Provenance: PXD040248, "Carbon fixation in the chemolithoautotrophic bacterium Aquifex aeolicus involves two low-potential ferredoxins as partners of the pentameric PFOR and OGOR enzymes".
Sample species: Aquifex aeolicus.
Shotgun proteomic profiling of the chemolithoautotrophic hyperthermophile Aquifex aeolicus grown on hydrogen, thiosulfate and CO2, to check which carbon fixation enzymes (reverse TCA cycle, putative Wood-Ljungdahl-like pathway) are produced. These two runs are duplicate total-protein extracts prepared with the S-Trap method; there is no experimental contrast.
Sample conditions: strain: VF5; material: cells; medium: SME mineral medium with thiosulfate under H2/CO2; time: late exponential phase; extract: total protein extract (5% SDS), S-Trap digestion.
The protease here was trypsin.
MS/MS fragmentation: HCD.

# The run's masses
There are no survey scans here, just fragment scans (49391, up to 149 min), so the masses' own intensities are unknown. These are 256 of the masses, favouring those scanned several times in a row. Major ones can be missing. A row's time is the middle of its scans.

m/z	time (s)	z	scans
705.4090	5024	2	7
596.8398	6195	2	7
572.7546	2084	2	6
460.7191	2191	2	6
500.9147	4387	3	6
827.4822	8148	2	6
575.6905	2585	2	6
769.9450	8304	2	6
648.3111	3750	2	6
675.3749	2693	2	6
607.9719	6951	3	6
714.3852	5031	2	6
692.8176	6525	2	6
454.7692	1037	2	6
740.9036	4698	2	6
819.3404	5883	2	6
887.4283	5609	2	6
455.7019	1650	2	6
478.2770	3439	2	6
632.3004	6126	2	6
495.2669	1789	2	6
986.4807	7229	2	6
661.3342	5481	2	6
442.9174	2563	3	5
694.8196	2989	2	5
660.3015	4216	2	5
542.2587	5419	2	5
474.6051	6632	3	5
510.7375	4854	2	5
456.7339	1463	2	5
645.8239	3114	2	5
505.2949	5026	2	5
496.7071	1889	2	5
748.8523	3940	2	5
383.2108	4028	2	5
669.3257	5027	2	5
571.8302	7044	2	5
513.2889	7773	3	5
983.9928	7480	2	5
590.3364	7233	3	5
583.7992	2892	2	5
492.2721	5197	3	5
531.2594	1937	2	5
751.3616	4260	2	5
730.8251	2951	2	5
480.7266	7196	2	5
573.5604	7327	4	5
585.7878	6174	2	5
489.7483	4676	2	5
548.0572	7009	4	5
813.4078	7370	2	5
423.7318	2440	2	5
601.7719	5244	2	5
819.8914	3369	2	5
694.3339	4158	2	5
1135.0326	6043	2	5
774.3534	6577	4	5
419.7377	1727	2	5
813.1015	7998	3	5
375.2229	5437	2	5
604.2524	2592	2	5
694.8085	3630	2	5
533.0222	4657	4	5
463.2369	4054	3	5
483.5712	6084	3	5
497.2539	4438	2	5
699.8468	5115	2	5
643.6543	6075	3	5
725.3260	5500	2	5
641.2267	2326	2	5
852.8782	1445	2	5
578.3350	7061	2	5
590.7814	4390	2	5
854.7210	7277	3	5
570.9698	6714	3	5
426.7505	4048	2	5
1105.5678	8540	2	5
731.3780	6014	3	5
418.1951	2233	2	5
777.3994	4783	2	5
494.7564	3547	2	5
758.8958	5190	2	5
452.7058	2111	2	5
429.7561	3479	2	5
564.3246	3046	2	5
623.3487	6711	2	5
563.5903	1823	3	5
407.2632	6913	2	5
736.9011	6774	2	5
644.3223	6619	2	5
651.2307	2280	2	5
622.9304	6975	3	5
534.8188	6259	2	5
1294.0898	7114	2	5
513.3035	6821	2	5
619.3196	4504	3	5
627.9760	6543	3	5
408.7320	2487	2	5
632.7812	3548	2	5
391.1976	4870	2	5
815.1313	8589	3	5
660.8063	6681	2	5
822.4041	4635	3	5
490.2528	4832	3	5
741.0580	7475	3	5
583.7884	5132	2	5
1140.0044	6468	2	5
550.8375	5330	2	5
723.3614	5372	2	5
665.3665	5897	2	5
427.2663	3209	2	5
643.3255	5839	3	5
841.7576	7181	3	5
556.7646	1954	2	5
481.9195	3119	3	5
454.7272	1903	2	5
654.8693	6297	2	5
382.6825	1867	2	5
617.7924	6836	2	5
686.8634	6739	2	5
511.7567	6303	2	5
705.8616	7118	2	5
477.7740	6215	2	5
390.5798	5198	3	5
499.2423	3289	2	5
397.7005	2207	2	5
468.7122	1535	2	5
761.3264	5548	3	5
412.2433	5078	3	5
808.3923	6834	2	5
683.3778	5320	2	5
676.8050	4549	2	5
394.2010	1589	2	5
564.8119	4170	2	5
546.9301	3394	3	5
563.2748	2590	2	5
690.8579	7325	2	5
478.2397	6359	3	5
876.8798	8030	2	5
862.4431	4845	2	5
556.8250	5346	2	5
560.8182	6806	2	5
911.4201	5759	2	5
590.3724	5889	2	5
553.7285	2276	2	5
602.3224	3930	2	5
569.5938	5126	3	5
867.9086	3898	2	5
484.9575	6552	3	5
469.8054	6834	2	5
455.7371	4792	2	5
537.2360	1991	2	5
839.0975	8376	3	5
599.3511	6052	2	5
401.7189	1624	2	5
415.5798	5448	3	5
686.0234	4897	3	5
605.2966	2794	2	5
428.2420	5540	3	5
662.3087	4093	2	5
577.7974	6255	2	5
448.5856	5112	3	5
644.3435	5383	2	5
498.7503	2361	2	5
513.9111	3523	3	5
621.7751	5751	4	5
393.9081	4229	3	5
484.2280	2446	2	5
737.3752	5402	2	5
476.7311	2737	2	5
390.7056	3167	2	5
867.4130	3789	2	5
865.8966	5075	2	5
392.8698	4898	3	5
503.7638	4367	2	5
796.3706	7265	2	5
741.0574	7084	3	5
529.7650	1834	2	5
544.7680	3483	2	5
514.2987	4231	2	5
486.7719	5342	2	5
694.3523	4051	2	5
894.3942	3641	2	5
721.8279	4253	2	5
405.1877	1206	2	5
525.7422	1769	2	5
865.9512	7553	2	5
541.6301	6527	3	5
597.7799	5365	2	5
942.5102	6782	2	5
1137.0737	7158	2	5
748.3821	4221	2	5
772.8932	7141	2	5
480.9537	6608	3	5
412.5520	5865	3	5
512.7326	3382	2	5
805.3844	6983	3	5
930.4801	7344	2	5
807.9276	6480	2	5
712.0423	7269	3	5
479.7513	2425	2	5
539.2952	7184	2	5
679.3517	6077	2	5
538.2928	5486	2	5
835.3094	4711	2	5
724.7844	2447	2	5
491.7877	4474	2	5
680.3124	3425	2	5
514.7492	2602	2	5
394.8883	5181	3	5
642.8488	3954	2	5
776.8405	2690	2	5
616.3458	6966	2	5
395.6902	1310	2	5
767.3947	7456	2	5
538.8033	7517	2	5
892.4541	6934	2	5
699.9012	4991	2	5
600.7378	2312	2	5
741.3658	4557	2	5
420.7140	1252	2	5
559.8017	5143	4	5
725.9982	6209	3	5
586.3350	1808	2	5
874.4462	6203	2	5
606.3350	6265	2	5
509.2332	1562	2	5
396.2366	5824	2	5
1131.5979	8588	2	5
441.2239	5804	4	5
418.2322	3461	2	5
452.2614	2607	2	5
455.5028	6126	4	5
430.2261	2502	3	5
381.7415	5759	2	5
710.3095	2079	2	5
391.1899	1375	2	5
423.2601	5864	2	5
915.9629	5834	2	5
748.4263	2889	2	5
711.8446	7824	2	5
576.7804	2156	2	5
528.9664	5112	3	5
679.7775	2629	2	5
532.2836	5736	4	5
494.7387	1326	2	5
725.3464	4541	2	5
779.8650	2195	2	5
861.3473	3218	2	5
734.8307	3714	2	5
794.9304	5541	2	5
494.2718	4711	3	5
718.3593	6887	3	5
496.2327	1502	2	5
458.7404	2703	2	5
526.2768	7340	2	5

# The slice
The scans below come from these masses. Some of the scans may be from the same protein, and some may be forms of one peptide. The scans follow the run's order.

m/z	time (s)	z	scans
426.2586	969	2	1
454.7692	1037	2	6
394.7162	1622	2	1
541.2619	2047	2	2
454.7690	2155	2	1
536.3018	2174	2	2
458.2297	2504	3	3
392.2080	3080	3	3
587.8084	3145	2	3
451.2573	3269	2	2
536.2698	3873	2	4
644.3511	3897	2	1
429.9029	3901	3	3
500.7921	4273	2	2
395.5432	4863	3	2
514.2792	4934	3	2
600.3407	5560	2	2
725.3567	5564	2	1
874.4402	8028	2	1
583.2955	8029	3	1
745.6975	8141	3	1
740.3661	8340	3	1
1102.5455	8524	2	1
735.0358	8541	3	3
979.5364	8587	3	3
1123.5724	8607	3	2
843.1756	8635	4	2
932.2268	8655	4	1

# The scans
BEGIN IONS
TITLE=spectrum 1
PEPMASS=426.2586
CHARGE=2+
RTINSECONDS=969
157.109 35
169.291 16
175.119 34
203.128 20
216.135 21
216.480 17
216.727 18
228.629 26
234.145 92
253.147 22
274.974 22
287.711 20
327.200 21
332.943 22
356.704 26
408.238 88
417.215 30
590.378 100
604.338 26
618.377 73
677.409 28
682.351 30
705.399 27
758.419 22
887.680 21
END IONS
Annotation:
234.145 → y(2) +SK
408.238 → b(4)
253.147 → b(5)++ +P
618.377 → b(6) +I
705.399 → b(7) +S
216.135 → y(2)-H2O
677.409 → y(7)-H2O
590.378 → a(6)
Rank 1: RPPGPISK
Conf.: 0.95
Other possibilities: n/a

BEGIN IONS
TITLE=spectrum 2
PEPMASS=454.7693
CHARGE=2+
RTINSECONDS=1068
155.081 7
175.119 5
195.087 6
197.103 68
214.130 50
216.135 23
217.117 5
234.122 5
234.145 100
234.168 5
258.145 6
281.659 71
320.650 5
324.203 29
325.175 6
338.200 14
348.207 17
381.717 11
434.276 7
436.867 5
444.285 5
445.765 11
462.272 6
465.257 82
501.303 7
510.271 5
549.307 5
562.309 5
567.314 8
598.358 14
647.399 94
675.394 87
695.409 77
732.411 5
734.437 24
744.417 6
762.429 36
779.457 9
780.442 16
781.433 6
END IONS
Relative to scan 1, this peptide measures about 57.02 Da heavier. Recurring here: scan 1's y(2). Moved by the same mass, divided by the ion's charge: scan 1's b(4) to 465.257 (b(5) here), b(5)++ to 281.659 (b(6)++ here), b(6) to 675.394 (b(7) here), b(7) to 762.429 (b(8) here).
Annotation:
234.145 → y(2) +SK
444.285 → y(4) +PI
501.303 → y(5) +G
598.358 → y(6) +P
695.409 → y(7) +P
348.207 → y(7)++
214.130 → b(2) +GR
465.257 → b(5) +PPG
562.309 → b(6) +P
281.659 → b(6)++
675.394 → b(7) +I
338.200 → b(7)++
762.429 → b(8) +S
381.717 → b(8)++
216.135 → y(2)-H2O
217.117 → y(2)-NH3
197.103 → b(2)-NH3
744.417 → b(8)-H2O
647.399 → a(7)
445.765 → precursor-H2O++
155.081 → internal PG
462.272 → internal PPGPI
549.307 → internal PPGPIS
Rank 1: GRPPGPISK
Conf.: 0.99
Other possibilities: n/a

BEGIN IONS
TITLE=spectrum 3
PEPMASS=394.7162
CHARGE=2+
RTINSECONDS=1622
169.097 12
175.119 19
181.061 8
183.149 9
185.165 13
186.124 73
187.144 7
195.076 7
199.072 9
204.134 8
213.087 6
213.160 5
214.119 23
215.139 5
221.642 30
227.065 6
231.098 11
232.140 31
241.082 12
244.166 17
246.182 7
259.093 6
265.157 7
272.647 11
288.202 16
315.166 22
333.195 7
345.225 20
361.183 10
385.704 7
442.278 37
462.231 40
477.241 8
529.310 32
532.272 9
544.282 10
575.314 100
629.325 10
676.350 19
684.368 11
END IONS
Annotation:
175.119 → y(1) +R
361.183 → y(3) +GE
462.231 → y(4) +T
575.314 → y(5) +I
214.119 → b(2) +NV
186.124 → a(2)
Rank 1: NVITGER
Conf.: 0.95
Other possibilities: n/a

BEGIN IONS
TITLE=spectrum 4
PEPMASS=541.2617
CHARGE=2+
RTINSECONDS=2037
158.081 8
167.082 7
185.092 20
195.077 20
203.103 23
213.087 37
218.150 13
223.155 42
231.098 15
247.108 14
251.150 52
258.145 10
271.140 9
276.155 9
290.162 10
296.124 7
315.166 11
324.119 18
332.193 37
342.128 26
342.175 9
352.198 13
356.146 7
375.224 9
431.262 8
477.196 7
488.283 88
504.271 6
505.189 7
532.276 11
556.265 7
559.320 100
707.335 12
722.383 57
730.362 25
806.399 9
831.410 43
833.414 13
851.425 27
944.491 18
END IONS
Annotation:
218.150 → y(2) +AK
332.193 → y(3) +N
431.262 → y(4) +V
488.283 → y(5) +G
559.320 → y(6) +A
722.383 → y(7) +Y
851.425 → y(8) +E
231.098 → b(2) +ET
315.166 → y(3)-NH3
833.414 → y(8)-H2O
213.087 → b(2)-H2O
342.128 → b(3)-H2O
505.189 → b(4)-H2O
203.103 → a(2)
271.140 → internal GVN
342.175 → internal AGVN
Rank 1: ETEYAGVNAK
Conf.: 0.99
Other possibilities: n/a

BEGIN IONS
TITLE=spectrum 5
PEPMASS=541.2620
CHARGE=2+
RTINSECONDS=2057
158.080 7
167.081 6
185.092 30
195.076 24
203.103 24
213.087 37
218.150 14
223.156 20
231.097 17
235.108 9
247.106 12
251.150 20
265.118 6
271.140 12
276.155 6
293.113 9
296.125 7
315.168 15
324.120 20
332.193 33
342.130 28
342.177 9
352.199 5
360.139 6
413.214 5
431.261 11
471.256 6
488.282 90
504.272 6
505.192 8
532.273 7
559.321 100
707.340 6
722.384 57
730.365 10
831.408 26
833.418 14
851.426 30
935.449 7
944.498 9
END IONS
The same precursor as scan 4 and at about the same time. The peaks in common include that scan's b(2), y(2), y(3), y(4), y(5), y(6), y(7) and y(8).
Annotation:
218.150 → y(2) +AK
332.193 → y(3) +N
431.261 → y(4) +V
488.282 → y(5) +G
559.321 → y(6) +A
722.384 → y(7) +Y
851.426 → y(8) +E
231.097 → b(2) +ET
360.139 → b(3) +E
315.168 → y(3)-NH3
471.256 → y(5)-NH3
833.418 → y(8)-H2O
935.449 → y(9)-NH3
213.087 → b(2)-H2O
342.130 → b(3)-H2O
505.192 → b(4)-H2O
203.103 → a(2)
235.108 → internal YA
265.118 → internal EY-CO
271.140 → internal GVN
293.113 → internal EY
342.177 → internal AGVN
Rank 1: ETEYAGVNAK
Conf.: 0.99
Other possibilities: n/a

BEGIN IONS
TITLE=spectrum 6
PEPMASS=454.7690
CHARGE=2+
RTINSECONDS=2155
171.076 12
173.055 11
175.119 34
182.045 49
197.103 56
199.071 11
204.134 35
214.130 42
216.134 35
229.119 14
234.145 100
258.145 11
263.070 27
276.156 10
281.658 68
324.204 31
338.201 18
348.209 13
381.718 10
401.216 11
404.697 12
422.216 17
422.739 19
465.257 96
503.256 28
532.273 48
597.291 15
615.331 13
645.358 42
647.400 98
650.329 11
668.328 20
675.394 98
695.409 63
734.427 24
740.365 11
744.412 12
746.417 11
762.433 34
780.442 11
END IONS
The same precursor as scan 2, but 18 min later. Recurring here: that scan's b(6)++, b(7), b(7)++, b(8), b(8)++, y(2), y(7) and y(7)++.
Annotation:
234.145 → y(2) +SK
695.409 → y(7)
348.209 → y(7)++
214.130 → b(2) +GR
465.257 → b(5) +PPG
281.658 → b(6)++ +P
675.394 → b(7) +I
338.201 → b(7)++
762.433 → b(8) +S
381.718 → b(8)++
216.134 → y(2)-H2O
197.103 → b(2)-NH3
744.412 → b(8)-H2O
647.400 → a(7)
734.427 → a(8)
Rank 1: GRPPGPISK
Conf.: 0.95
Other possibilities: n/a

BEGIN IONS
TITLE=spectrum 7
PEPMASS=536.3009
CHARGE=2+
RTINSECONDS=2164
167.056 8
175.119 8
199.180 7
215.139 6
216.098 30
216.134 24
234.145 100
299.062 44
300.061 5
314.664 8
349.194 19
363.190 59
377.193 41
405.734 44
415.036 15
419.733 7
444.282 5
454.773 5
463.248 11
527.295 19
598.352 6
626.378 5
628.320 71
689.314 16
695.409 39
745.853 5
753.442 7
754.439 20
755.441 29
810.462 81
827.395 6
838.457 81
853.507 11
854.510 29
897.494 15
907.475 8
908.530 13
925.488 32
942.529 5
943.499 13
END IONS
Against scan 2, the neutral mass is about 163.06 Da heavier. Recurring here: scan 2's y(2), y(4), y(6) and y(7). Moved by the same mass, divided by the ion's charge: that scan's b(2) to 377.193 (b(3) here), b(5) to 628.320 (b(6) here), b(6)++ to 363.190 (b(7)++ here), b(7) to 838.457 (b(8) here), b(7)++ to 419.733 (b(8)++ here).
Annotation:
234.145 → y(2) +SK
444.282 → y(4) +PI
598.352 → y(6) +PG
695.409 → y(7) +P
908.530 → y(9) +GR
454.773 → y(9)++
377.193 → b(3) +YGR
628.320 → b(6) +PPG
314.664 → b(6)++
363.190 → b(7)++ +P
838.457 → b(8) +I
419.733 → b(8)++
925.488 → b(9) +S
463.248 → b(9)++
216.134 → y(2)-H2O
907.475 → b(9)-H2O
349.194 → a(3)
810.462 → a(8)
897.494 → a(9)
527.295 → precursor-H2O++
Rank 1: YGRPPGPISK
Conf.: 0.99
Other possibilities: n/a

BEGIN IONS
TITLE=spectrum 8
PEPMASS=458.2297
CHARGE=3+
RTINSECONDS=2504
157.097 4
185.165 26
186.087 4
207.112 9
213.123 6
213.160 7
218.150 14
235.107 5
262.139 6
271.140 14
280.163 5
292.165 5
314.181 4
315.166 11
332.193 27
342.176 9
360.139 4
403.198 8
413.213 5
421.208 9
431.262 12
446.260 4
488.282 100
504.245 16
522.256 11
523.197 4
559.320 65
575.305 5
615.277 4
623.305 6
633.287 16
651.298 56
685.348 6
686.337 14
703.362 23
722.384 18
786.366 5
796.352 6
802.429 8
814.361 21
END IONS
Compared with scan 5, the neutral mass is about 291.16 Da heavier. Shared peaks include that scan's y(2), y(3), y(4), y(5), y(6) and y(7). Shifted by that mass: that scan's b(2) to 522.256 (b(4) here), b(3) to 651.298 (b(5) here).
Annotation:
218.150 → y(2) +AK
332.193 → y(3) +N
431.262 → y(4) +V
488.282 → y(5) +G
559.320 → y(6) +A
280.163 → y(6)++
722.384 → y(7) +Y
292.165 → b(2) +KY
421.208 → b(3) +E
522.256 → b(4) +T
651.298 → b(5) +E
814.361 → b(6) +Y
314.181 → y(3)-H2O
315.166 → y(3)-NH3
403.198 → b(3)-H2O
504.245 → b(4)-H2O
633.287 → b(5)-H2O
796.352 → b(6)-H2O
623.305 → a(5)
786.366 → a(6)
157.097 → internal GV
186.087 → internal NA
207.112 → internal YA-CO
235.107 → internal YA
271.140 → internal GVN
342.176 → internal AGVN
360.139 → internal ETE
Rank 1: KYETEYAGVNAK
Conf.: 0.99
Other possibilities: n/a

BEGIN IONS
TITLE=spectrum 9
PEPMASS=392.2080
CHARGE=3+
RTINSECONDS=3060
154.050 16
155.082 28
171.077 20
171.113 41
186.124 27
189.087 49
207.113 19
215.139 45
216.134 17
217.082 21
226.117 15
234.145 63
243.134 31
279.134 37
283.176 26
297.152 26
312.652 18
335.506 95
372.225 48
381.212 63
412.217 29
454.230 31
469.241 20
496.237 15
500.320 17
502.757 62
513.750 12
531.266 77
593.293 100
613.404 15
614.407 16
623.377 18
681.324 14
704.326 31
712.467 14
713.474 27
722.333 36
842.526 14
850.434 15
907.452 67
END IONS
Annotation:
234.145 → y(2) +SK
381.212 → y(3) +F
496.237 → y(4) +D
593.293 → y(5) +P
297.152 → y(5)++
722.333 → y(6) +E
850.434 → y(7) +K
907.452 → y(8) +G
454.230 → y(8)++
502.757 → y(9)++ +P
335.506 → y(9)+++
531.266 → y(10)++ +G
171.113 → b(2) +LG
216.134 → y(2)-H2O
704.326 → y(6)-H2O
155.082 → internal GP
186.124 → internal GK
283.176 → internal PGK
412.217 → internal PGKE
Rank 1: LGPGKEPDFSK
Conf.: 0.99
Other possibilities: n/a

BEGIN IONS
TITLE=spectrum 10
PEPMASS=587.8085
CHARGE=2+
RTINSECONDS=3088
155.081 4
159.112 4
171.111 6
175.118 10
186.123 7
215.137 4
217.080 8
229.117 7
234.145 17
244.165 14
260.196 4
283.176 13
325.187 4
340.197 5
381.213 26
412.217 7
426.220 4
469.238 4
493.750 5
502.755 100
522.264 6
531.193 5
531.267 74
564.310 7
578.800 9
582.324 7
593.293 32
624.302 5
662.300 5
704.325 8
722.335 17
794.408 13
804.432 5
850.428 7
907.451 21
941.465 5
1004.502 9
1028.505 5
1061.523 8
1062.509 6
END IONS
Same neutral mass as scan 9, at another charge and at about the same time. Shared peaks include that scan's y(2), y(3), y(5), y(6), y(7), y(8), y(9)++ and y(10)++.
Annotation:
234.145 → y(2) +SK
381.213 → y(3) +F
593.293 → y(5) +PD
722.335 → y(6) +E
850.428 → y(7) +K
907.451 → y(8) +G
1004.502 → y(9) +P
502.755 → y(9)++
1061.523 → y(10) +G
531.267 → y(10)++
171.111 → b(2) +LG
325.187 → b(4) +PG
582.324 → b(6) +KE
794.408 → b(8) +PD
941.465 → b(9) +F
1028.505 → b(10) +S
704.325 → y(6)-H2O
493.750 → y(9)-H2O++
522.264 → y(10)-H2O++
564.310 → b(6)-H2O
578.800 → precursor-H2O++
155.081 → internal GP
186.123 → internal GK
283.176 → internal PGK
340.197 → internal GPGK
412.217 → internal PGKE
624.302 → internal PGKEPD
Rank 1: LGPGKEPDFSK
Conf.: 0.99
Other possibilities: n/a

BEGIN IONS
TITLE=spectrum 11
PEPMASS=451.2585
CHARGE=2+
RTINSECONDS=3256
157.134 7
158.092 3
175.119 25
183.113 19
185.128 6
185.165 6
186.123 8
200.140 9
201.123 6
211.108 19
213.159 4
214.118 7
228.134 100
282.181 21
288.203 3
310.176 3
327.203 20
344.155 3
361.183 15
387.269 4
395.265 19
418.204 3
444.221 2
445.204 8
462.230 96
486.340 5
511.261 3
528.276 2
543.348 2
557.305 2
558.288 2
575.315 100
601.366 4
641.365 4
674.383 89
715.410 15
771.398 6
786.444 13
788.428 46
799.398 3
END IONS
Against scan 3, the neutral mass is about 113.08 Da heavier. Shared peaks include that scan's y(1), y(3), y(4) and y(5). Moved by the same mass: that scan's b(2) to 327.203 (b(3) here).
Annotation:
175.119 → y(1) +R
361.183 → y(3) +GE
462.230 → y(4) +T
575.315 → y(5) +I
674.383 → y(6) +V
788.428 → y(7) +N
228.134 → b(2) +LN
327.203 → b(3) +V
158.092 → y(1)-NH3
344.155 → y(3)-NH3
444.221 → y(4)-H2O
445.204 → y(4)-NH3
557.305 → y(5)-H2O
558.288 → y(5)-NH3
771.398 → y(7)-NH3
211.108 → b(2)-NH3
310.176 → b(3)-NH3
200.140 → a(2)
185.165 → internal VI-CO
186.123 → internal NV-CO
213.159 → internal VI
214.118 → internal NV
Rank 1: LNVITGER
Conf.: 0.99
Other possibilities: n/a

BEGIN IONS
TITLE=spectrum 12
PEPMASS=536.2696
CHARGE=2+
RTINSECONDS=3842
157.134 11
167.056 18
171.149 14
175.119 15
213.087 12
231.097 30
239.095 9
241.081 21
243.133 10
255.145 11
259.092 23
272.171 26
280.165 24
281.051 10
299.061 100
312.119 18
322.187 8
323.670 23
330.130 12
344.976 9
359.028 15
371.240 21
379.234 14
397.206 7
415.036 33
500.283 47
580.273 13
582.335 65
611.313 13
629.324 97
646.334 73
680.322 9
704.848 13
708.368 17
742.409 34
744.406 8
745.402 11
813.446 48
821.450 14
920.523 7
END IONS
Annotation:
175.119 → y(1) +R
272.171 → y(2) +P
371.240 → y(3) +V
500.283 → y(4) +E
629.324 → y(5) +E
742.409 → y(6) +L
813.446 → y(7) +A
259.092 → b(2) +EE
330.130 → b(3) +A
255.145 → y(2)-NH3
611.313 → y(5)-H2O
241.081 → b(2)-H2O
312.119 → b(3)-H2O
231.097 → a(2)
243.133 → internal LE
Rank 1: EEALEEVPR
Conf.: 0.99
Other possibilities: n/a

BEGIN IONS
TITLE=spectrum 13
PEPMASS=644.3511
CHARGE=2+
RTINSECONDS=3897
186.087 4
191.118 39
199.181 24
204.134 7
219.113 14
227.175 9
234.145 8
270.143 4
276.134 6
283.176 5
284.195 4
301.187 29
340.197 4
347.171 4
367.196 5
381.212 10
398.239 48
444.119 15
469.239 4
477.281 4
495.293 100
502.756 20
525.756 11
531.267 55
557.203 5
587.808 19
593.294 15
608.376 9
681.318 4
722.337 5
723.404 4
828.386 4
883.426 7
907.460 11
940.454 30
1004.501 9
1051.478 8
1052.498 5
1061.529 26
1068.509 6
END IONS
Against scan 10, the neutral mass is about 113.09 Da heavier. Shared peaks include that scan's y(3), y(5), y(6), y(8), y(9), y(9)++, y(10) and y(10)++. Shifted by that mass: scan 10's b(2) to 284.195 (b(3) here).
Annotation:
234.145 → y(2) +SK
381.212 → y(3) +F
593.294 → y(5) +PD
722.337 → y(6) +E
907.460 → y(8) +GK
1004.501 → y(9) +P
502.756 → y(9)++
1061.529 → y(10) +G
531.267 → y(10)++
587.808 → y(11)++ +L
227.175 → b(2) +IL
284.195 → b(3) +G
199.181 → a(2)
283.176 → internal PGK
340.197 → internal GPGK
Rank 1: ILGPGKEPDFSK
Conf.: 0.99
Other possibilities: n/a

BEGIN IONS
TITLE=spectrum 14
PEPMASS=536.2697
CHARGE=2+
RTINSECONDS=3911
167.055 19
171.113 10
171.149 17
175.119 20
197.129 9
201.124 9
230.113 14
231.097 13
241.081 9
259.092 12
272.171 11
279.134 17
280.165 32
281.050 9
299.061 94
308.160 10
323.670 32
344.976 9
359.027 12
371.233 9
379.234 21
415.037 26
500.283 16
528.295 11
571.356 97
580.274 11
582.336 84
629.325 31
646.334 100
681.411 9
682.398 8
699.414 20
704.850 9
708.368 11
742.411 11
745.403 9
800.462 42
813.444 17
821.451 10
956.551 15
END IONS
Same precursor as scan 12. The peaks in common include that scan's b(2), y(1), y(2), y(4), y(5), y(6) and y(7).
Annotation:
175.119 → y(1) +R
272.171 → y(2) +P
500.283 → y(4) +EV
629.325 → y(5) +E
742.411 → y(6) +L
813.444 → y(7) +A
259.092 → b(2) +EE
241.081 → b(2)-H2O
231.097 → a(2)
Rank 1: EEALEEVPR
Conf.: 0.99
Other possibilities: n/a

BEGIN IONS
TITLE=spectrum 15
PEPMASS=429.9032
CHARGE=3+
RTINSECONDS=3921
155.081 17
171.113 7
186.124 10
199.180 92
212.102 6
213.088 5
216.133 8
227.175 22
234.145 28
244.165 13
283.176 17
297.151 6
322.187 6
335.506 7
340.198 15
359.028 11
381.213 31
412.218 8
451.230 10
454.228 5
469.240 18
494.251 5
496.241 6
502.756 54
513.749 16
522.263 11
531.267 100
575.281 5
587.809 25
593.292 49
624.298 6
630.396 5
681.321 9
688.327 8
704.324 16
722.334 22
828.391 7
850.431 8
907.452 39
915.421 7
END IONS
Same neutral mass as scan 13, in a different charge state and at about the same time. Shared peaks include scan 13's y(2), y(3), y(5), y(6), y(8), y(9)++, y(10)++ and y(11)++.
Annotation:
234.145 → y(2) +SK
381.213 → y(3) +F
496.241 → y(4) +D
593.292 → y(5) +P
297.151 → y(5)++
722.334 → y(6) +E
850.431 → y(7) +K
907.452 → y(8) +G
454.228 → y(8)++
502.756 → y(9)++ +P
335.506 → y(9)+++
531.267 → y(10)++ +G
587.809 → y(11)++ +L
227.175 → b(2) +IL
216.133 → y(2)-H2O
575.281 → y(5)-H2O
704.324 → y(6)-H2O
522.263 → y(10)-H2O++
199.180 → a(2)
155.081 → internal GP
171.113 → internal LG
186.124 → internal GK
212.102 → internal GPG
213.088 → internal PD
283.176 → internal PGK
340.198 → internal GPGK
412.218 → internal PGKE
624.298 → internal PGKEPD
Rank 1: ILGPGKEPDFSK
Conf.: 0.99
Other possibilities: n/a

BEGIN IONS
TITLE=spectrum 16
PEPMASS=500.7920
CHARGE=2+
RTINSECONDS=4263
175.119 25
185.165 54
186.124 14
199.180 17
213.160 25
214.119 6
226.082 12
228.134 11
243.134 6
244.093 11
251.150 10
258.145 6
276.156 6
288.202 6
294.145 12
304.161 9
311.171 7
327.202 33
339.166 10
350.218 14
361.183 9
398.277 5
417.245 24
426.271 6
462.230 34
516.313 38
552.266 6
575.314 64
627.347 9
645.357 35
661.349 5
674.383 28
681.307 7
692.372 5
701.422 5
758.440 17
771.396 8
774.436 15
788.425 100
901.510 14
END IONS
Against scan 11, the neutral mass is about 99.07 Da heavier. Shared peaks include that scan's y(1), y(3), y(4), y(5), y(6) and y(7). Shifted by that mass: scan 11's b(2) to 327.202 (b(3) here), b(3) to 426.271 (b(4) here).
Annotation:
175.119 → y(1) +R
304.161 → y(2) +E
361.183 → y(3) +G
462.230 → y(4) +T
575.314 → y(5) +I
674.383 → y(6) +V
788.425 → y(7) +N
901.510 → y(8) +L
213.160 → b(2) +VL
327.202 → b(3) +N
426.271 → b(4) +V
771.396 → y(7)-NH3
185.165 → a(2)
398.277 → a(4)
186.124 → internal NV-CO
214.119 → internal NV
228.134 → internal LN
Rank 1: VLNVITGER
Conf.: 0.99
Other possibilities: n/a

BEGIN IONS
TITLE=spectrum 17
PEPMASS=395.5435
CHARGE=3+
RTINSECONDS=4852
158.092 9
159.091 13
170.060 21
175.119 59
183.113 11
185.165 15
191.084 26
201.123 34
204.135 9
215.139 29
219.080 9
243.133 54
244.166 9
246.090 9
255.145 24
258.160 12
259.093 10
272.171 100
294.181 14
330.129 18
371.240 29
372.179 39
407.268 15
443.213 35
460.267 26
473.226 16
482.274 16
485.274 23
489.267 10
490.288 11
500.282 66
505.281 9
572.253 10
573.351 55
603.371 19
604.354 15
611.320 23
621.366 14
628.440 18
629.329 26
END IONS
Relative to scan 14, this peptide measures about 113.08 Da heavier. Shared peaks include scan 14's y(1), y(2), y(4) and y(5). Shifted by that mass: that scan's b(2) to 372.179 (b(3) here).
Annotation:
175.119 → y(1) +R
272.171 → y(2) +P
371.240 → y(3) +V
500.282 → y(4) +E
629.329 → y(5) +E
243.133 → b(2) +IE
372.179 → b(3) +E
443.213 → b(4) +A
158.092 → y(1)-NH3
255.145 → y(2)-NH3
482.274 → y(4)-H2O
611.320 → y(5)-H2O
215.139 → a(2)
259.093 → internal EE
330.129 → internal EEA
Rank 1: IEEALEEVPR
Conf.: 0.99
Other possibilities: n/a

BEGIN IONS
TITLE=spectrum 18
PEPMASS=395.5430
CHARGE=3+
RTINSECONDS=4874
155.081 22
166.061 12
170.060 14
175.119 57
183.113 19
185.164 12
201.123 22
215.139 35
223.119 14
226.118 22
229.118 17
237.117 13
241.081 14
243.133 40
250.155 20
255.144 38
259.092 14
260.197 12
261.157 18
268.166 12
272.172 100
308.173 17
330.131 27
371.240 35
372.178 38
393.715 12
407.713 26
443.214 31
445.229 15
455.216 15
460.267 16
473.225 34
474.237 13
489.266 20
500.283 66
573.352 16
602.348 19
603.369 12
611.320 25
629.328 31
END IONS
The same precursor as scan 17 and at about the same time. Recurring here: scan 17's b(2), b(3), b(4), y(1), y(2), y(3), y(4) and y(5).
Annotation:
175.119 → y(1) +R
272.172 → y(2) +P
371.240 → y(3) +V
500.283 → y(4) +E
629.328 → y(5) +E
243.133 → b(2) +IE
372.178 → b(3) +E
443.214 → b(4) +A
255.144 → y(2)-NH3
611.320 → y(5)-H2O
215.139 → a(2)
201.123 → internal EV-CO
229.118 → internal EV
241.081 → internal EE-H2O
259.092 → internal EE
330.131 → internal EEA
455.216 → internal EEVP
Rank 1: IEEALEEVPR
Conf.: 0.99
Other possibilities: n/a

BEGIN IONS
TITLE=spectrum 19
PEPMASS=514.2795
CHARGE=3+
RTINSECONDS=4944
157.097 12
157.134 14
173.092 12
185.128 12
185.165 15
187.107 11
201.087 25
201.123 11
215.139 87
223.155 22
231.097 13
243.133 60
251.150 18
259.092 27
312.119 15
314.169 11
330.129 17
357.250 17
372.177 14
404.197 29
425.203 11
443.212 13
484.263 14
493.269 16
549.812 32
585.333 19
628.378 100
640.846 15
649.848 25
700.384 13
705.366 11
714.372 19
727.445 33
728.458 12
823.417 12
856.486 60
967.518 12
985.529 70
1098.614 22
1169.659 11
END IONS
Against scan 17, this peptide measures about 356.21 Da heavier. The peaks in common include scan 17's b(2), b(3) and b(4). Moved by the same mass: that scan's y(2) to 628.378 (y(5) here), y(3) to 727.445 (y(6) here), y(4) to 856.486 (y(7) here), y(5) to 985.529 (y(8) here).
Annotation:
628.378 → y(5)
727.445 → y(6) +V
856.486 → y(7) +E
985.529 → y(8) +E
493.269 → y(8)++
1098.614 → y(9) +L
549.812 → y(9)++
1169.659 → y(10) +A
585.333 → y(10)++
649.848 → y(11)++ +E
714.372 → y(12)++ +E
243.133 → b(2) +IE
372.177 → b(3) +E
443.212 → b(4) +A
967.518 → y(8)-H2O
484.263 → y(8)-H2O++
640.846 → y(11)-H2O++
705.366 → y(12)-H2O++
425.203 → b(4)-H2O
215.139 → a(2)
157.134 → internal AL-CO
173.092 → internal EA-CO
185.128 → internal AL
201.087 → internal EA
231.097 → internal EE-CO
259.092 → internal EE
312.119 → internal EEA-H2O
314.169 → internal EAL
330.129 → internal EEA
Rank 1: IEEALEEVPRVEK
Conf.: 0.99
Other possibilities: n/a

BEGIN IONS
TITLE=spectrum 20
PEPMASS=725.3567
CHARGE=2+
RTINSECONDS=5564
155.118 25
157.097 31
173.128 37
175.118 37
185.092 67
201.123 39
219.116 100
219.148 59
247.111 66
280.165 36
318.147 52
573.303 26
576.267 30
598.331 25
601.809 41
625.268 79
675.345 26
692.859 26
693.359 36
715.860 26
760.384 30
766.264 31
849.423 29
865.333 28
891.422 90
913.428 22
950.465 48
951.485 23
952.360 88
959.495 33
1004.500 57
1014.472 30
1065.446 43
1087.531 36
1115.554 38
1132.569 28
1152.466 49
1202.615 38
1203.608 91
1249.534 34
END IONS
Annotation:
760.384 → y(7)
891.422 → y(8) +M
1004.500 → y(9) +L
1132.569 → y(10) +Q
1203.608 → y(11) +A
247.111 → b(2) +M(+15.99)V
318.147 → b(3) +A
219.116 → a(2)
693.359 → precursor-CH4SO++
Rank 1: M(+15.99)VAQLMEANALDK
Conf.: 0.85
Other possibilities: n/a

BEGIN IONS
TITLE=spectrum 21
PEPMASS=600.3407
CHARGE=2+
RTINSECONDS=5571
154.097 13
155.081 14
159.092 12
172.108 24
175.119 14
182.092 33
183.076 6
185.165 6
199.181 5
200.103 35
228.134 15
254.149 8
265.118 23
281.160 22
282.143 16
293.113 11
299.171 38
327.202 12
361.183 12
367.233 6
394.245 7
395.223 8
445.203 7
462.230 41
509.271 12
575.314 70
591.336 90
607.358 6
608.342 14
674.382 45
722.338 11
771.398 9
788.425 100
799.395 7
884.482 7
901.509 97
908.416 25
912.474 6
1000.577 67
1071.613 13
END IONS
Relative to scan 16, the neutral mass is about 199.10 Da heavier. Shared peaks include that scan's y(1), y(3), y(4), y(5), y(6), y(7) and y(8).
Annotation:
175.119 → y(1) +R
361.183 → y(3) +GE
462.230 → y(4) +T
575.314 → y(5) +I
674.382 → y(6) +V
788.425 → y(7) +N
901.509 → y(8) +L
1000.577 → y(9) +V
1071.613 → y(10) +A
200.103 → b(2) +QA
299.171 → b(3) +V
445.203 → y(4)-NH3
771.398 → y(7)-NH3
884.482 → y(8)-NH3
182.092 → b(2)-H2O
183.076 → b(2)-NH3
281.160 → b(3)-H2O
282.143 → b(3)-NH3
394.245 → b(4)-H2O
509.271 → b(5)-NH3
607.358 → b(6)-H2O
608.342 → b(6)-NH3
172.108 → a(2)
591.336 → precursor-H2O++
228.134 → internal LN
327.202 → internal VLN
Rank 1: QAVLNVITGER
Conf.: 0.99
Other possibilities: n/a

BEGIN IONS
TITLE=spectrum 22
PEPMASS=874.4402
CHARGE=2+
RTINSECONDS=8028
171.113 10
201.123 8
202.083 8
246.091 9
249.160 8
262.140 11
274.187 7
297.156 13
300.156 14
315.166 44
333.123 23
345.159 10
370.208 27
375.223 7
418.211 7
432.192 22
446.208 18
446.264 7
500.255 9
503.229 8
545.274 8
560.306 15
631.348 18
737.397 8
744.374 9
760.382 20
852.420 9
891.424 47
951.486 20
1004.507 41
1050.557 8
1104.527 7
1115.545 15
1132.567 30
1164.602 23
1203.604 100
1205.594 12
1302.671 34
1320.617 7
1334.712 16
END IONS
Compared with scan 20, the neutral mass is about 298.17 Da heavier. The peaks in common include scan 20's y(7), y(8), y(9), y(10) and y(11). Moved by the same mass: scan 20's b(2) to 545.274 (b(5) here).
Annotation:
262.140 → y(2) +DK
375.223 → y(3) +L
446.264 → y(4) +A
560.306 → y(5) +N
760.382 → y(7) +EA
891.424 → y(8) +M
1004.507 → y(9) +L
1132.567 → y(10) +Q
1203.604 → y(11) +A
1302.671 → y(12) +V
201.123 → b(2) +IS
315.166 → b(3) +N
446.208 → b(4) +M
545.274 → b(5) +V
744.374 → b(7) +AQ
1115.545 → y(10)-NH3
297.156 → b(3)-H2O
418.211 → a(4)
171.113 → internal VA
202.083 → internal SN
246.091 → internal NM
300.156 → internal ALD
333.123 → internal SNM
345.159 → internal NMV
370.208 → internal ANAL
432.192 → internal SNMV
Rank 1: ISNMVAQLMEANALDK
Conf.: 0.99
Other possibilities: n/a

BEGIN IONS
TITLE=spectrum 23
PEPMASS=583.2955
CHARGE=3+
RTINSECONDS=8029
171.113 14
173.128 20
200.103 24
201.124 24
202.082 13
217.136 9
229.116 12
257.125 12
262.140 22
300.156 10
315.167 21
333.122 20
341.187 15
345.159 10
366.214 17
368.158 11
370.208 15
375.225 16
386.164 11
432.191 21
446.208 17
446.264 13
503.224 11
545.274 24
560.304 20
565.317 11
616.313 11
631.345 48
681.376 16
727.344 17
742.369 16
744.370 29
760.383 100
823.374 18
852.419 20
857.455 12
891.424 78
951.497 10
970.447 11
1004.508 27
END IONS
Same neutral mass as scan 22, in a different charge state and at about the same time. Shared peaks include scan 22's b(7), y(2), y(3), y(4), y(5), y(7), y(8) and y(9).
Annotation:
262.140 → y(2) +DK
375.225 → y(3) +L
446.264 → y(4) +A
560.304 → y(5) +N
631.345 → y(6) +A
760.383 → y(7) +E
891.424 → y(8) +M
1004.508 → y(9) +L
201.124 → b(2) +IS
315.167 → b(3) +N
446.208 → b(4) +M
545.274 → b(5) +V
616.313 → b(6) +A
744.370 → b(7) +Q
857.455 → b(8) +L
742.369 → y(7)-H2O
727.344 → b(7)-NH3
173.128 → a(2)
171.113 → internal VA
200.103 → internal AQ
202.082 → internal SN
257.125 → internal ANA
300.156 → internal ALD
333.122 → internal SNM
345.159 → internal NMV
370.208 → internal ANAL
432.191 → internal SNMV
Rank 1: ISNMVAQLMEANALDK
Conf.: 0.99
Other possibilities: n/a

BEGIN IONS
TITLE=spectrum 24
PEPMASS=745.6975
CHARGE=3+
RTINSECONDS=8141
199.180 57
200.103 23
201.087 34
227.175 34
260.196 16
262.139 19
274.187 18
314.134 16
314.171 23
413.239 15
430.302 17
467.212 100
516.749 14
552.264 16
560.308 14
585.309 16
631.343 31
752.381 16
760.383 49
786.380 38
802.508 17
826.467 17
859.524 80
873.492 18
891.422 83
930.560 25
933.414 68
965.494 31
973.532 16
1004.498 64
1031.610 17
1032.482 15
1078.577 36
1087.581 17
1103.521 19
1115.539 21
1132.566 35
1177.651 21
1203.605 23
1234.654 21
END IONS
Relative to scan 20, the neutral mass is about 785.37 Da heavier. Recurring here: scan 20's y(7), y(8), y(9), y(10) and y(11). Shifted by that mass: that scan's b(2) to 1032.482 (b(10) here), b(3) to 1103.521 (b(11) here).
Annotation:
262.139 → y(2) +DK
560.308 → y(5) +NAL
631.343 → y(6) +A
760.383 → y(7) +E
891.422 → y(8) +M
1004.498 → y(9) +L
1132.566 → y(10) +Q
1203.605 → y(11) +A
585.309 → b(6)
786.380 → b(8) +SN
933.414 → b(9) +M(+15.99)
1032.482 → b(10) +V
1103.521 → b(11) +A
1115.539 → y(10)-NH3
200.103 → internal AQ
201.087 → internal EA
Rank 1: IPGGM(+15.99)ISNM(+15.99)VAQLMEANALDK
Conf.: 0.95
Other possibilities: n/a
Apparently also in the isolation window: LLAQTEGIFTETAGGTTIAVLK (3+, m/z 745.41): b(2) 227.175, y(2) 260.196, y(4) 430.302, y(8) 802.508, b(8) 826.467, y(9) 859.524, y(10) 930.560, b(9) 973.532, y(11) 1031.610

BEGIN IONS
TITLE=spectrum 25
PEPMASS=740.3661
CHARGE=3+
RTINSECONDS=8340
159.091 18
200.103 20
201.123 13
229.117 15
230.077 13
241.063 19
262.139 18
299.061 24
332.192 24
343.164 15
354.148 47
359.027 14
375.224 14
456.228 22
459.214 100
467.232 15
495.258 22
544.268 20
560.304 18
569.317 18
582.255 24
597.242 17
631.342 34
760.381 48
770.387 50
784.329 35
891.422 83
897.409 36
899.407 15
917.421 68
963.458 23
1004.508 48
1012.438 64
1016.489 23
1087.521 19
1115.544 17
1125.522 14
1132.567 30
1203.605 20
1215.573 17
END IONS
Relative to scan 24, the neutral mass is about 15.99 Da lighter. Shared peaks include scan 24's y(2), y(5), y(6), y(7), y(8), y(9), y(10) and y(11). Shifted by that mass: that scan's b(6) to 569.317, b(8) to 770.387, b(9) to 917.421, b(10) to 1016.489, b(11) to 1087.521.
Annotation:
262.139 → y(2) +DK
375.224 → y(3) +L
560.304 → y(5) +NA
631.342 → y(6) +A
760.381 → y(7) +E
891.422 → y(8) +M
1004.508 → y(9) +L
1132.567 → y(10) +Q
1203.605 → y(11) +A
456.228 → b(5)
569.317 → b(6) +I
770.387 → b(8) +SN
917.421 → b(9) +M(+15.99)
1016.489 → b(10) +V
1087.521 → b(11) +A
1215.573 → b(12) +Q
1115.544 → y(10)-NH3
899.407 → b(9)-H2O
200.103 → internal AQ
201.123 → internal IS
229.117 → internal LD
Rank 1: IPGGMISNM(+15.99)VAQLMEANALDK
Conf.: 0.98
Other possibilities: n/a

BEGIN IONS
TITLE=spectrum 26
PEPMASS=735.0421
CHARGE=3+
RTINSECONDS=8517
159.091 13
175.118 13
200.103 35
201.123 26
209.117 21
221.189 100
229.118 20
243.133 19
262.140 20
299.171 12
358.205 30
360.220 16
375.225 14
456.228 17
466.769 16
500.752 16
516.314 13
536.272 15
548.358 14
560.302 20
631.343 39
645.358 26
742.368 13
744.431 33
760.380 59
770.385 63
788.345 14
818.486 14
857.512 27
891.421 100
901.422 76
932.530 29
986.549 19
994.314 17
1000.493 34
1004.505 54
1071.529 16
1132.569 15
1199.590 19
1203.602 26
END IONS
Against scan 25, this peptide measures about 15.97 Da lighter. The peaks in common include scan 25's y(3), y(5), y(6), y(7), y(8), y(9), y(10) and y(11). Moved by the same mass: scan 25's b(11) to 1071.529, b(12) to 1199.590.
Annotation:
262.140 → y(2) +DK
375.225 → y(3) +L
560.302 → y(5) +NA
631.343 → y(6) +A
760.380 → y(7) +E
891.421 → y(8) +M
1004.505 → y(9) +L
1132.569 → y(10) +Q
1203.602 → y(11) +A
456.228 → b(5)
770.385 → b(8) +ISN
901.422 → b(9) +M
1000.493 → b(10) +V
1071.529 → b(11) +A
1199.590 → b(12) +Q
742.368 → y(7)-H2O
200.103 → internal AQ
201.123 → internal IS
229.118 → internal LD
299.171 → internal VAQ
Rank 1: IPGGMISNMVAQLMEANALDK
Conf.: 0.90
Other possibilities: n/a

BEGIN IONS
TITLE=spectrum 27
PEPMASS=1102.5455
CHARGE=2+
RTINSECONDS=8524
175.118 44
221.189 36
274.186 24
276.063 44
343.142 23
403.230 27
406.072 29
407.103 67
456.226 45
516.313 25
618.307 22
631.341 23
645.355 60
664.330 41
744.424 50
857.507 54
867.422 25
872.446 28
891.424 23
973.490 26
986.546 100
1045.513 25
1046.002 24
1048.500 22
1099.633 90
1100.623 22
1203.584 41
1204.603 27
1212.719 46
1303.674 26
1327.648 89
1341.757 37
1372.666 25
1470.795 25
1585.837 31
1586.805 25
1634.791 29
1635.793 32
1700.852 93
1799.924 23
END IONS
Compared with scan 26, the neutral mass is about 0.97 Da heavier. Shared peaks include scan 26's b(5), y(6) and y(8).
Annotation:
631.341 → y(6)
891.424 → y(8) +ME
1204.603 → y(11) +AQ(+0.98)L
1303.674 → y(12) +V
1635.793 → y(15) +SNM
1046.002 → y(20)++
456.226 → b(5)
Rank 1: IPGGMISNMVAQ(+0.98)LMEANALDK
Conf.: 0.80
Other possibilities: n/a

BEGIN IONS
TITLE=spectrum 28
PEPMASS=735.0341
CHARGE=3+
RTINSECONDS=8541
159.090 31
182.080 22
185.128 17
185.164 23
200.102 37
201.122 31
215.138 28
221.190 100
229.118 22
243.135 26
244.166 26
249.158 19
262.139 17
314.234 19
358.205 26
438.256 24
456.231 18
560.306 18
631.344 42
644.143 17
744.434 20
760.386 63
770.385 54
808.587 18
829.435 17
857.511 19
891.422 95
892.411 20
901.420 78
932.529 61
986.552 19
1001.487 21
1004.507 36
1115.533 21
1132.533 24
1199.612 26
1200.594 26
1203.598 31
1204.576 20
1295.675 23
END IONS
The same precursor as scan 26 and at about the same time. Shared peaks include that scan's b(12), y(2), y(5), y(6), y(7), y(8), y(9) and y(11).
Annotation:
262.139 → y(2) +DK
560.306 → y(5) +NAL
631.344 → y(6) +A
760.386 → y(7) +E
891.422 → y(8) +M
1004.507 → y(9) +L
1203.598 → y(11) +AQ
456.231 → b(5)
770.385 → b(8) +ISN
901.420 → b(9) +M
1199.612 → b(12) +VAQ
1115.533 → y(10)-NH3
Rank 1: IPGGMISNMVAQLMEANALDK
Conf.: 0.99
Other possibilities: n/a

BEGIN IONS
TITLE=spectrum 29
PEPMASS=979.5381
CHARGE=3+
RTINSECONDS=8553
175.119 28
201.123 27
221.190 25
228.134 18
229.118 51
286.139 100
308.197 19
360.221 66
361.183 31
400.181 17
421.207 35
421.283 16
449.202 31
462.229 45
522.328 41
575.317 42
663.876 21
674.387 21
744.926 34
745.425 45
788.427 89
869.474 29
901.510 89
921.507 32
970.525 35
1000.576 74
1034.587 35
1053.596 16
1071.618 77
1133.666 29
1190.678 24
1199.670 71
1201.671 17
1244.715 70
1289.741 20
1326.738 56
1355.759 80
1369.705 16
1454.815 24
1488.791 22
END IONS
Against scan 21, this peptide measures about 1736.93 Da heavier. The peaks in common include scan 21's y(3), y(4), y(5), y(6), y(7), y(8), y(9) and y(10).
Annotation:
175.119 → y(1) +R
361.183 → y(3) +GE
462.229 → y(4) +T
575.317 → y(5) +I
674.387 → y(6) +V
788.427 → y(7) +N
901.510 → y(8) +L
1000.576 → y(9) +V
1071.618 → y(10) +A
1199.670 → y(11) +Q
1355.759 → y(13) +GV
1454.815 → y(14) +V
1244.715 → y(24)++
229.118 → b(2) +DL
286.139 → b(3) +G
449.202 → b(4) +Y
869.474 → b(8)
970.525 → b(9) +T
1369.705 → b(13)
1053.596 → y(10)-H2O
201.123 → a(2)
421.207 → a(4)
228.134 → internal VQ
308.197 → internal PPL
400.181 → internal PSSQ
421.283 → internal PPLL
522.328 → internal PPLLT
Rank 1: DLGYPPLLTPSSQIVGVQAVLNVITGER
Conf.: 0.99
Other possibilities: n/a

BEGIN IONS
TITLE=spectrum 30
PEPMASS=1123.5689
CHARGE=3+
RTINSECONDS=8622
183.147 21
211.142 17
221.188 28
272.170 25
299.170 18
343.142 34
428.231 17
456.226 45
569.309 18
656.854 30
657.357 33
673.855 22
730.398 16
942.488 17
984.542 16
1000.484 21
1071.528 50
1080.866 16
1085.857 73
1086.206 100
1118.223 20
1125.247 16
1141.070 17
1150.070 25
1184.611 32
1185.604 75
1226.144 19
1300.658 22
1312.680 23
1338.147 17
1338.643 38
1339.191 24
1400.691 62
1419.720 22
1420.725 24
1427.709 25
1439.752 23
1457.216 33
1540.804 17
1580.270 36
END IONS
Relative to scan 26, this peptide measures about 1165.58 Da heavier. The peaks in common include that scan's b(5), b(10) and b(11). Moved by the same mass: scan 26's y(3) to 1540.804 (y(13) here).
Annotation:
272.170 → y(2) +PR
942.488 → y(8)
1184.611 → y(10) +IE
656.854 → y(11)++ +K
1540.804 → y(13) +LD
1400.691 → y(25)++
1457.216 → y(26)++ +I
211.142 → b(2) +IP
456.226 → b(5) +GGM
569.309 → b(6) +I
1000.484 → b(10)
1071.528 → b(11) +A
1312.680 → b(13) +QL
1141.070 → b(22)-NH3++
183.147 → a(2)
428.231 → a(5)
299.170 → internal VAQ
343.142 → internal PGGM
657.357 → y(11)++ isotope
Rank 1: IPGGMISNMVAQLMEANALDKIEEALEEVPR
Conf.: 0.90
Other possibilities: n/a

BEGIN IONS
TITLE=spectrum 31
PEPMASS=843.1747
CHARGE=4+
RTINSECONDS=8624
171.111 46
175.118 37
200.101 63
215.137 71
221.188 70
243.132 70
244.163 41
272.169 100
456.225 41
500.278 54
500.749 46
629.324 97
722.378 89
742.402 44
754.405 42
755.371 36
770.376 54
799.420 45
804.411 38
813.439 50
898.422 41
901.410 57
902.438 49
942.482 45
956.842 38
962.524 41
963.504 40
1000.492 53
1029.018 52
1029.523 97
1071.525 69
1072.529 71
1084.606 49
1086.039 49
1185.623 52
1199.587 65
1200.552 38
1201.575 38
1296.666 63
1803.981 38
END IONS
Compared with scan 30, the neutral mass is about 0.98 Da heavier. The peaks in common include that scan's b(5), b(10), b(11), y(2) and y(8).
Annotation:
175.118 → y(1) +R
272.169 → y(2) +P
500.278 → y(4) +EV
629.324 → y(5) +E
742.402 → y(6) +L
813.439 → y(7) +A
942.482 → y(8) +E
1086.039 → y(19)++
456.225 → b(5)
770.376 → b(8) +ISN
901.410 → b(9) +M
1000.492 → b(10) +V
1071.525 → b(11) +A
1199.587 → b(12) +Q
171.111 → internal VA
200.101 → internal AQ
215.137 → internal IE-CO
243.132 → internal IE
1072.529 → b(11) isotope
Rank 1: IPGGMISNMVAQLMEAN(+0.98)ALDKIEEALEEVPR
Conf.: 0.75
Other possibilities: IPGGMISNMVAQ(+0.98)LMEANALDKIEEALEEVPR (0.10)

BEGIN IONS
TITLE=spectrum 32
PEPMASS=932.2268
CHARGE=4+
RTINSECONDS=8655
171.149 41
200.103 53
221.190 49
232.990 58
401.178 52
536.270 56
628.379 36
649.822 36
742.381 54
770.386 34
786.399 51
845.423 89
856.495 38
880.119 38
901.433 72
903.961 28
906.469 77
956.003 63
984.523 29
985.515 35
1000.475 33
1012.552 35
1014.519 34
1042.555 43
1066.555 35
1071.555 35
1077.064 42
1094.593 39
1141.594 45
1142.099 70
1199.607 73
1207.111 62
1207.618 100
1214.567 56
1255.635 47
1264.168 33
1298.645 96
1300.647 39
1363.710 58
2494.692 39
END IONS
Against scan 26, this peptide measures about 1522.77 Da heavier. Recurring here: scan 26's b(8), b(9) and b(12).
Annotation:
628.379 → y(5)
856.495 → y(7) +EV
985.515 → y(8) +E
984.523 → y(17)++
1142.099 → y(20)++ +EAN(+0.98)
1207.618 → y(21)++ +M
1264.168 → y(22)++ +L
1363.710 → y(24)++ +AQ
903.961 → y(33)++++
770.386 → b(8)
901.433 → b(9) +M
1071.555 → b(11) +VA
1199.607 → b(12) +Q
1255.635 → y(22)-NH3++
1141.594 → b(22)-NH3++
Rank 1: IPGGMISNMVAQLMEAN(+0.98)ALDKIEEALEEVPRVEK
Conf.: 0.70
Other possibilities: n/a

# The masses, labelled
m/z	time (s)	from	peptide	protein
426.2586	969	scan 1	RPPGPISK	pycA
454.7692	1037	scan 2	GRPPGPISK	pycA
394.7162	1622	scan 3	NVITGER	pycA
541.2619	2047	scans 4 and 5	ETEYAGVNAK	pycA
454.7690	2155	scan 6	GRPPGPISK	pycA
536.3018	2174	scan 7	YGRPPGPISK	pycA
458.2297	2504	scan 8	KYETEYAGVNAK	pycA
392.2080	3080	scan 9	LGPGKEPDFSK	pycA
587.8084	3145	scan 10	LGPGKEPDFSK	pycA
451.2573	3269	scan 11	LNVITGER	pycA
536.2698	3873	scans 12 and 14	EEALEEVPR	pycA
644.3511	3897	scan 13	ILGPGKEPDFSK	pycA
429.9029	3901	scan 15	ILGPGKEPDFSK	pycA
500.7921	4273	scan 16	VLNVITGER	pycA
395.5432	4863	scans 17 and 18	IEEALEEVPR	pycA
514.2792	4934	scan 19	IEEALEEVPRVEK	pycA
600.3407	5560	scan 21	QAVLNVITGER	pycA
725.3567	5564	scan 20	M(+15.99)VAQLMEANALDK	pycA
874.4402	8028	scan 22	ISNMVAQLMEANALDK	pycA
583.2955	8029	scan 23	ISNMVAQLMEANALDK	pycA
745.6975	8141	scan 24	IPGGM(+15.99)ISNM(+15.99)VAQLMEANALDK	pycA
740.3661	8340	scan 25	IPGGMISNM(+15.99)VAQLMEANALDK	pycA
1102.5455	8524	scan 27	IPGGMISNMVAQ(+0.98)LMEANALDK (uncertain)	pycA, if the peptide is right
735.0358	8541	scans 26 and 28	IPGGMISNMVAQLMEANALDK	pycA
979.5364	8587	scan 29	DLGYPPLLTPSSQIVGVQAVLNVITGER	pycA
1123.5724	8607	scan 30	IPGGMISNMVAQLMEANALDKIEEALEEVPR	pycA
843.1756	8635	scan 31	IPGGMISNMVAQLMEAN(+0.98)ALDKIEEALEEVPR (uncertain)	pycA
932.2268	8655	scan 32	IPGGMISNMVAQLMEAN(+0.98)ALDKIEEALEEVPRVEK (uncertain)	pycA, if the peptide is right

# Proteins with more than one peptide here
- Scans 1, 2, 3, 4, 5, 6, 7, 8, 9, 10, 11, 12, 13, 14, 15, 16, 17, 18, 19, 20, 21, 22, 23, 24, 25, 26, 28, 29, 30 and 31: 19 peptides of Pyruvate carboxylase c-terminal domain (pycA, O67484). These scans cover residues 304-315, 321-382, 398-407 and 413-424 of its 655 residues. Scans 27 and 32 may belong here too.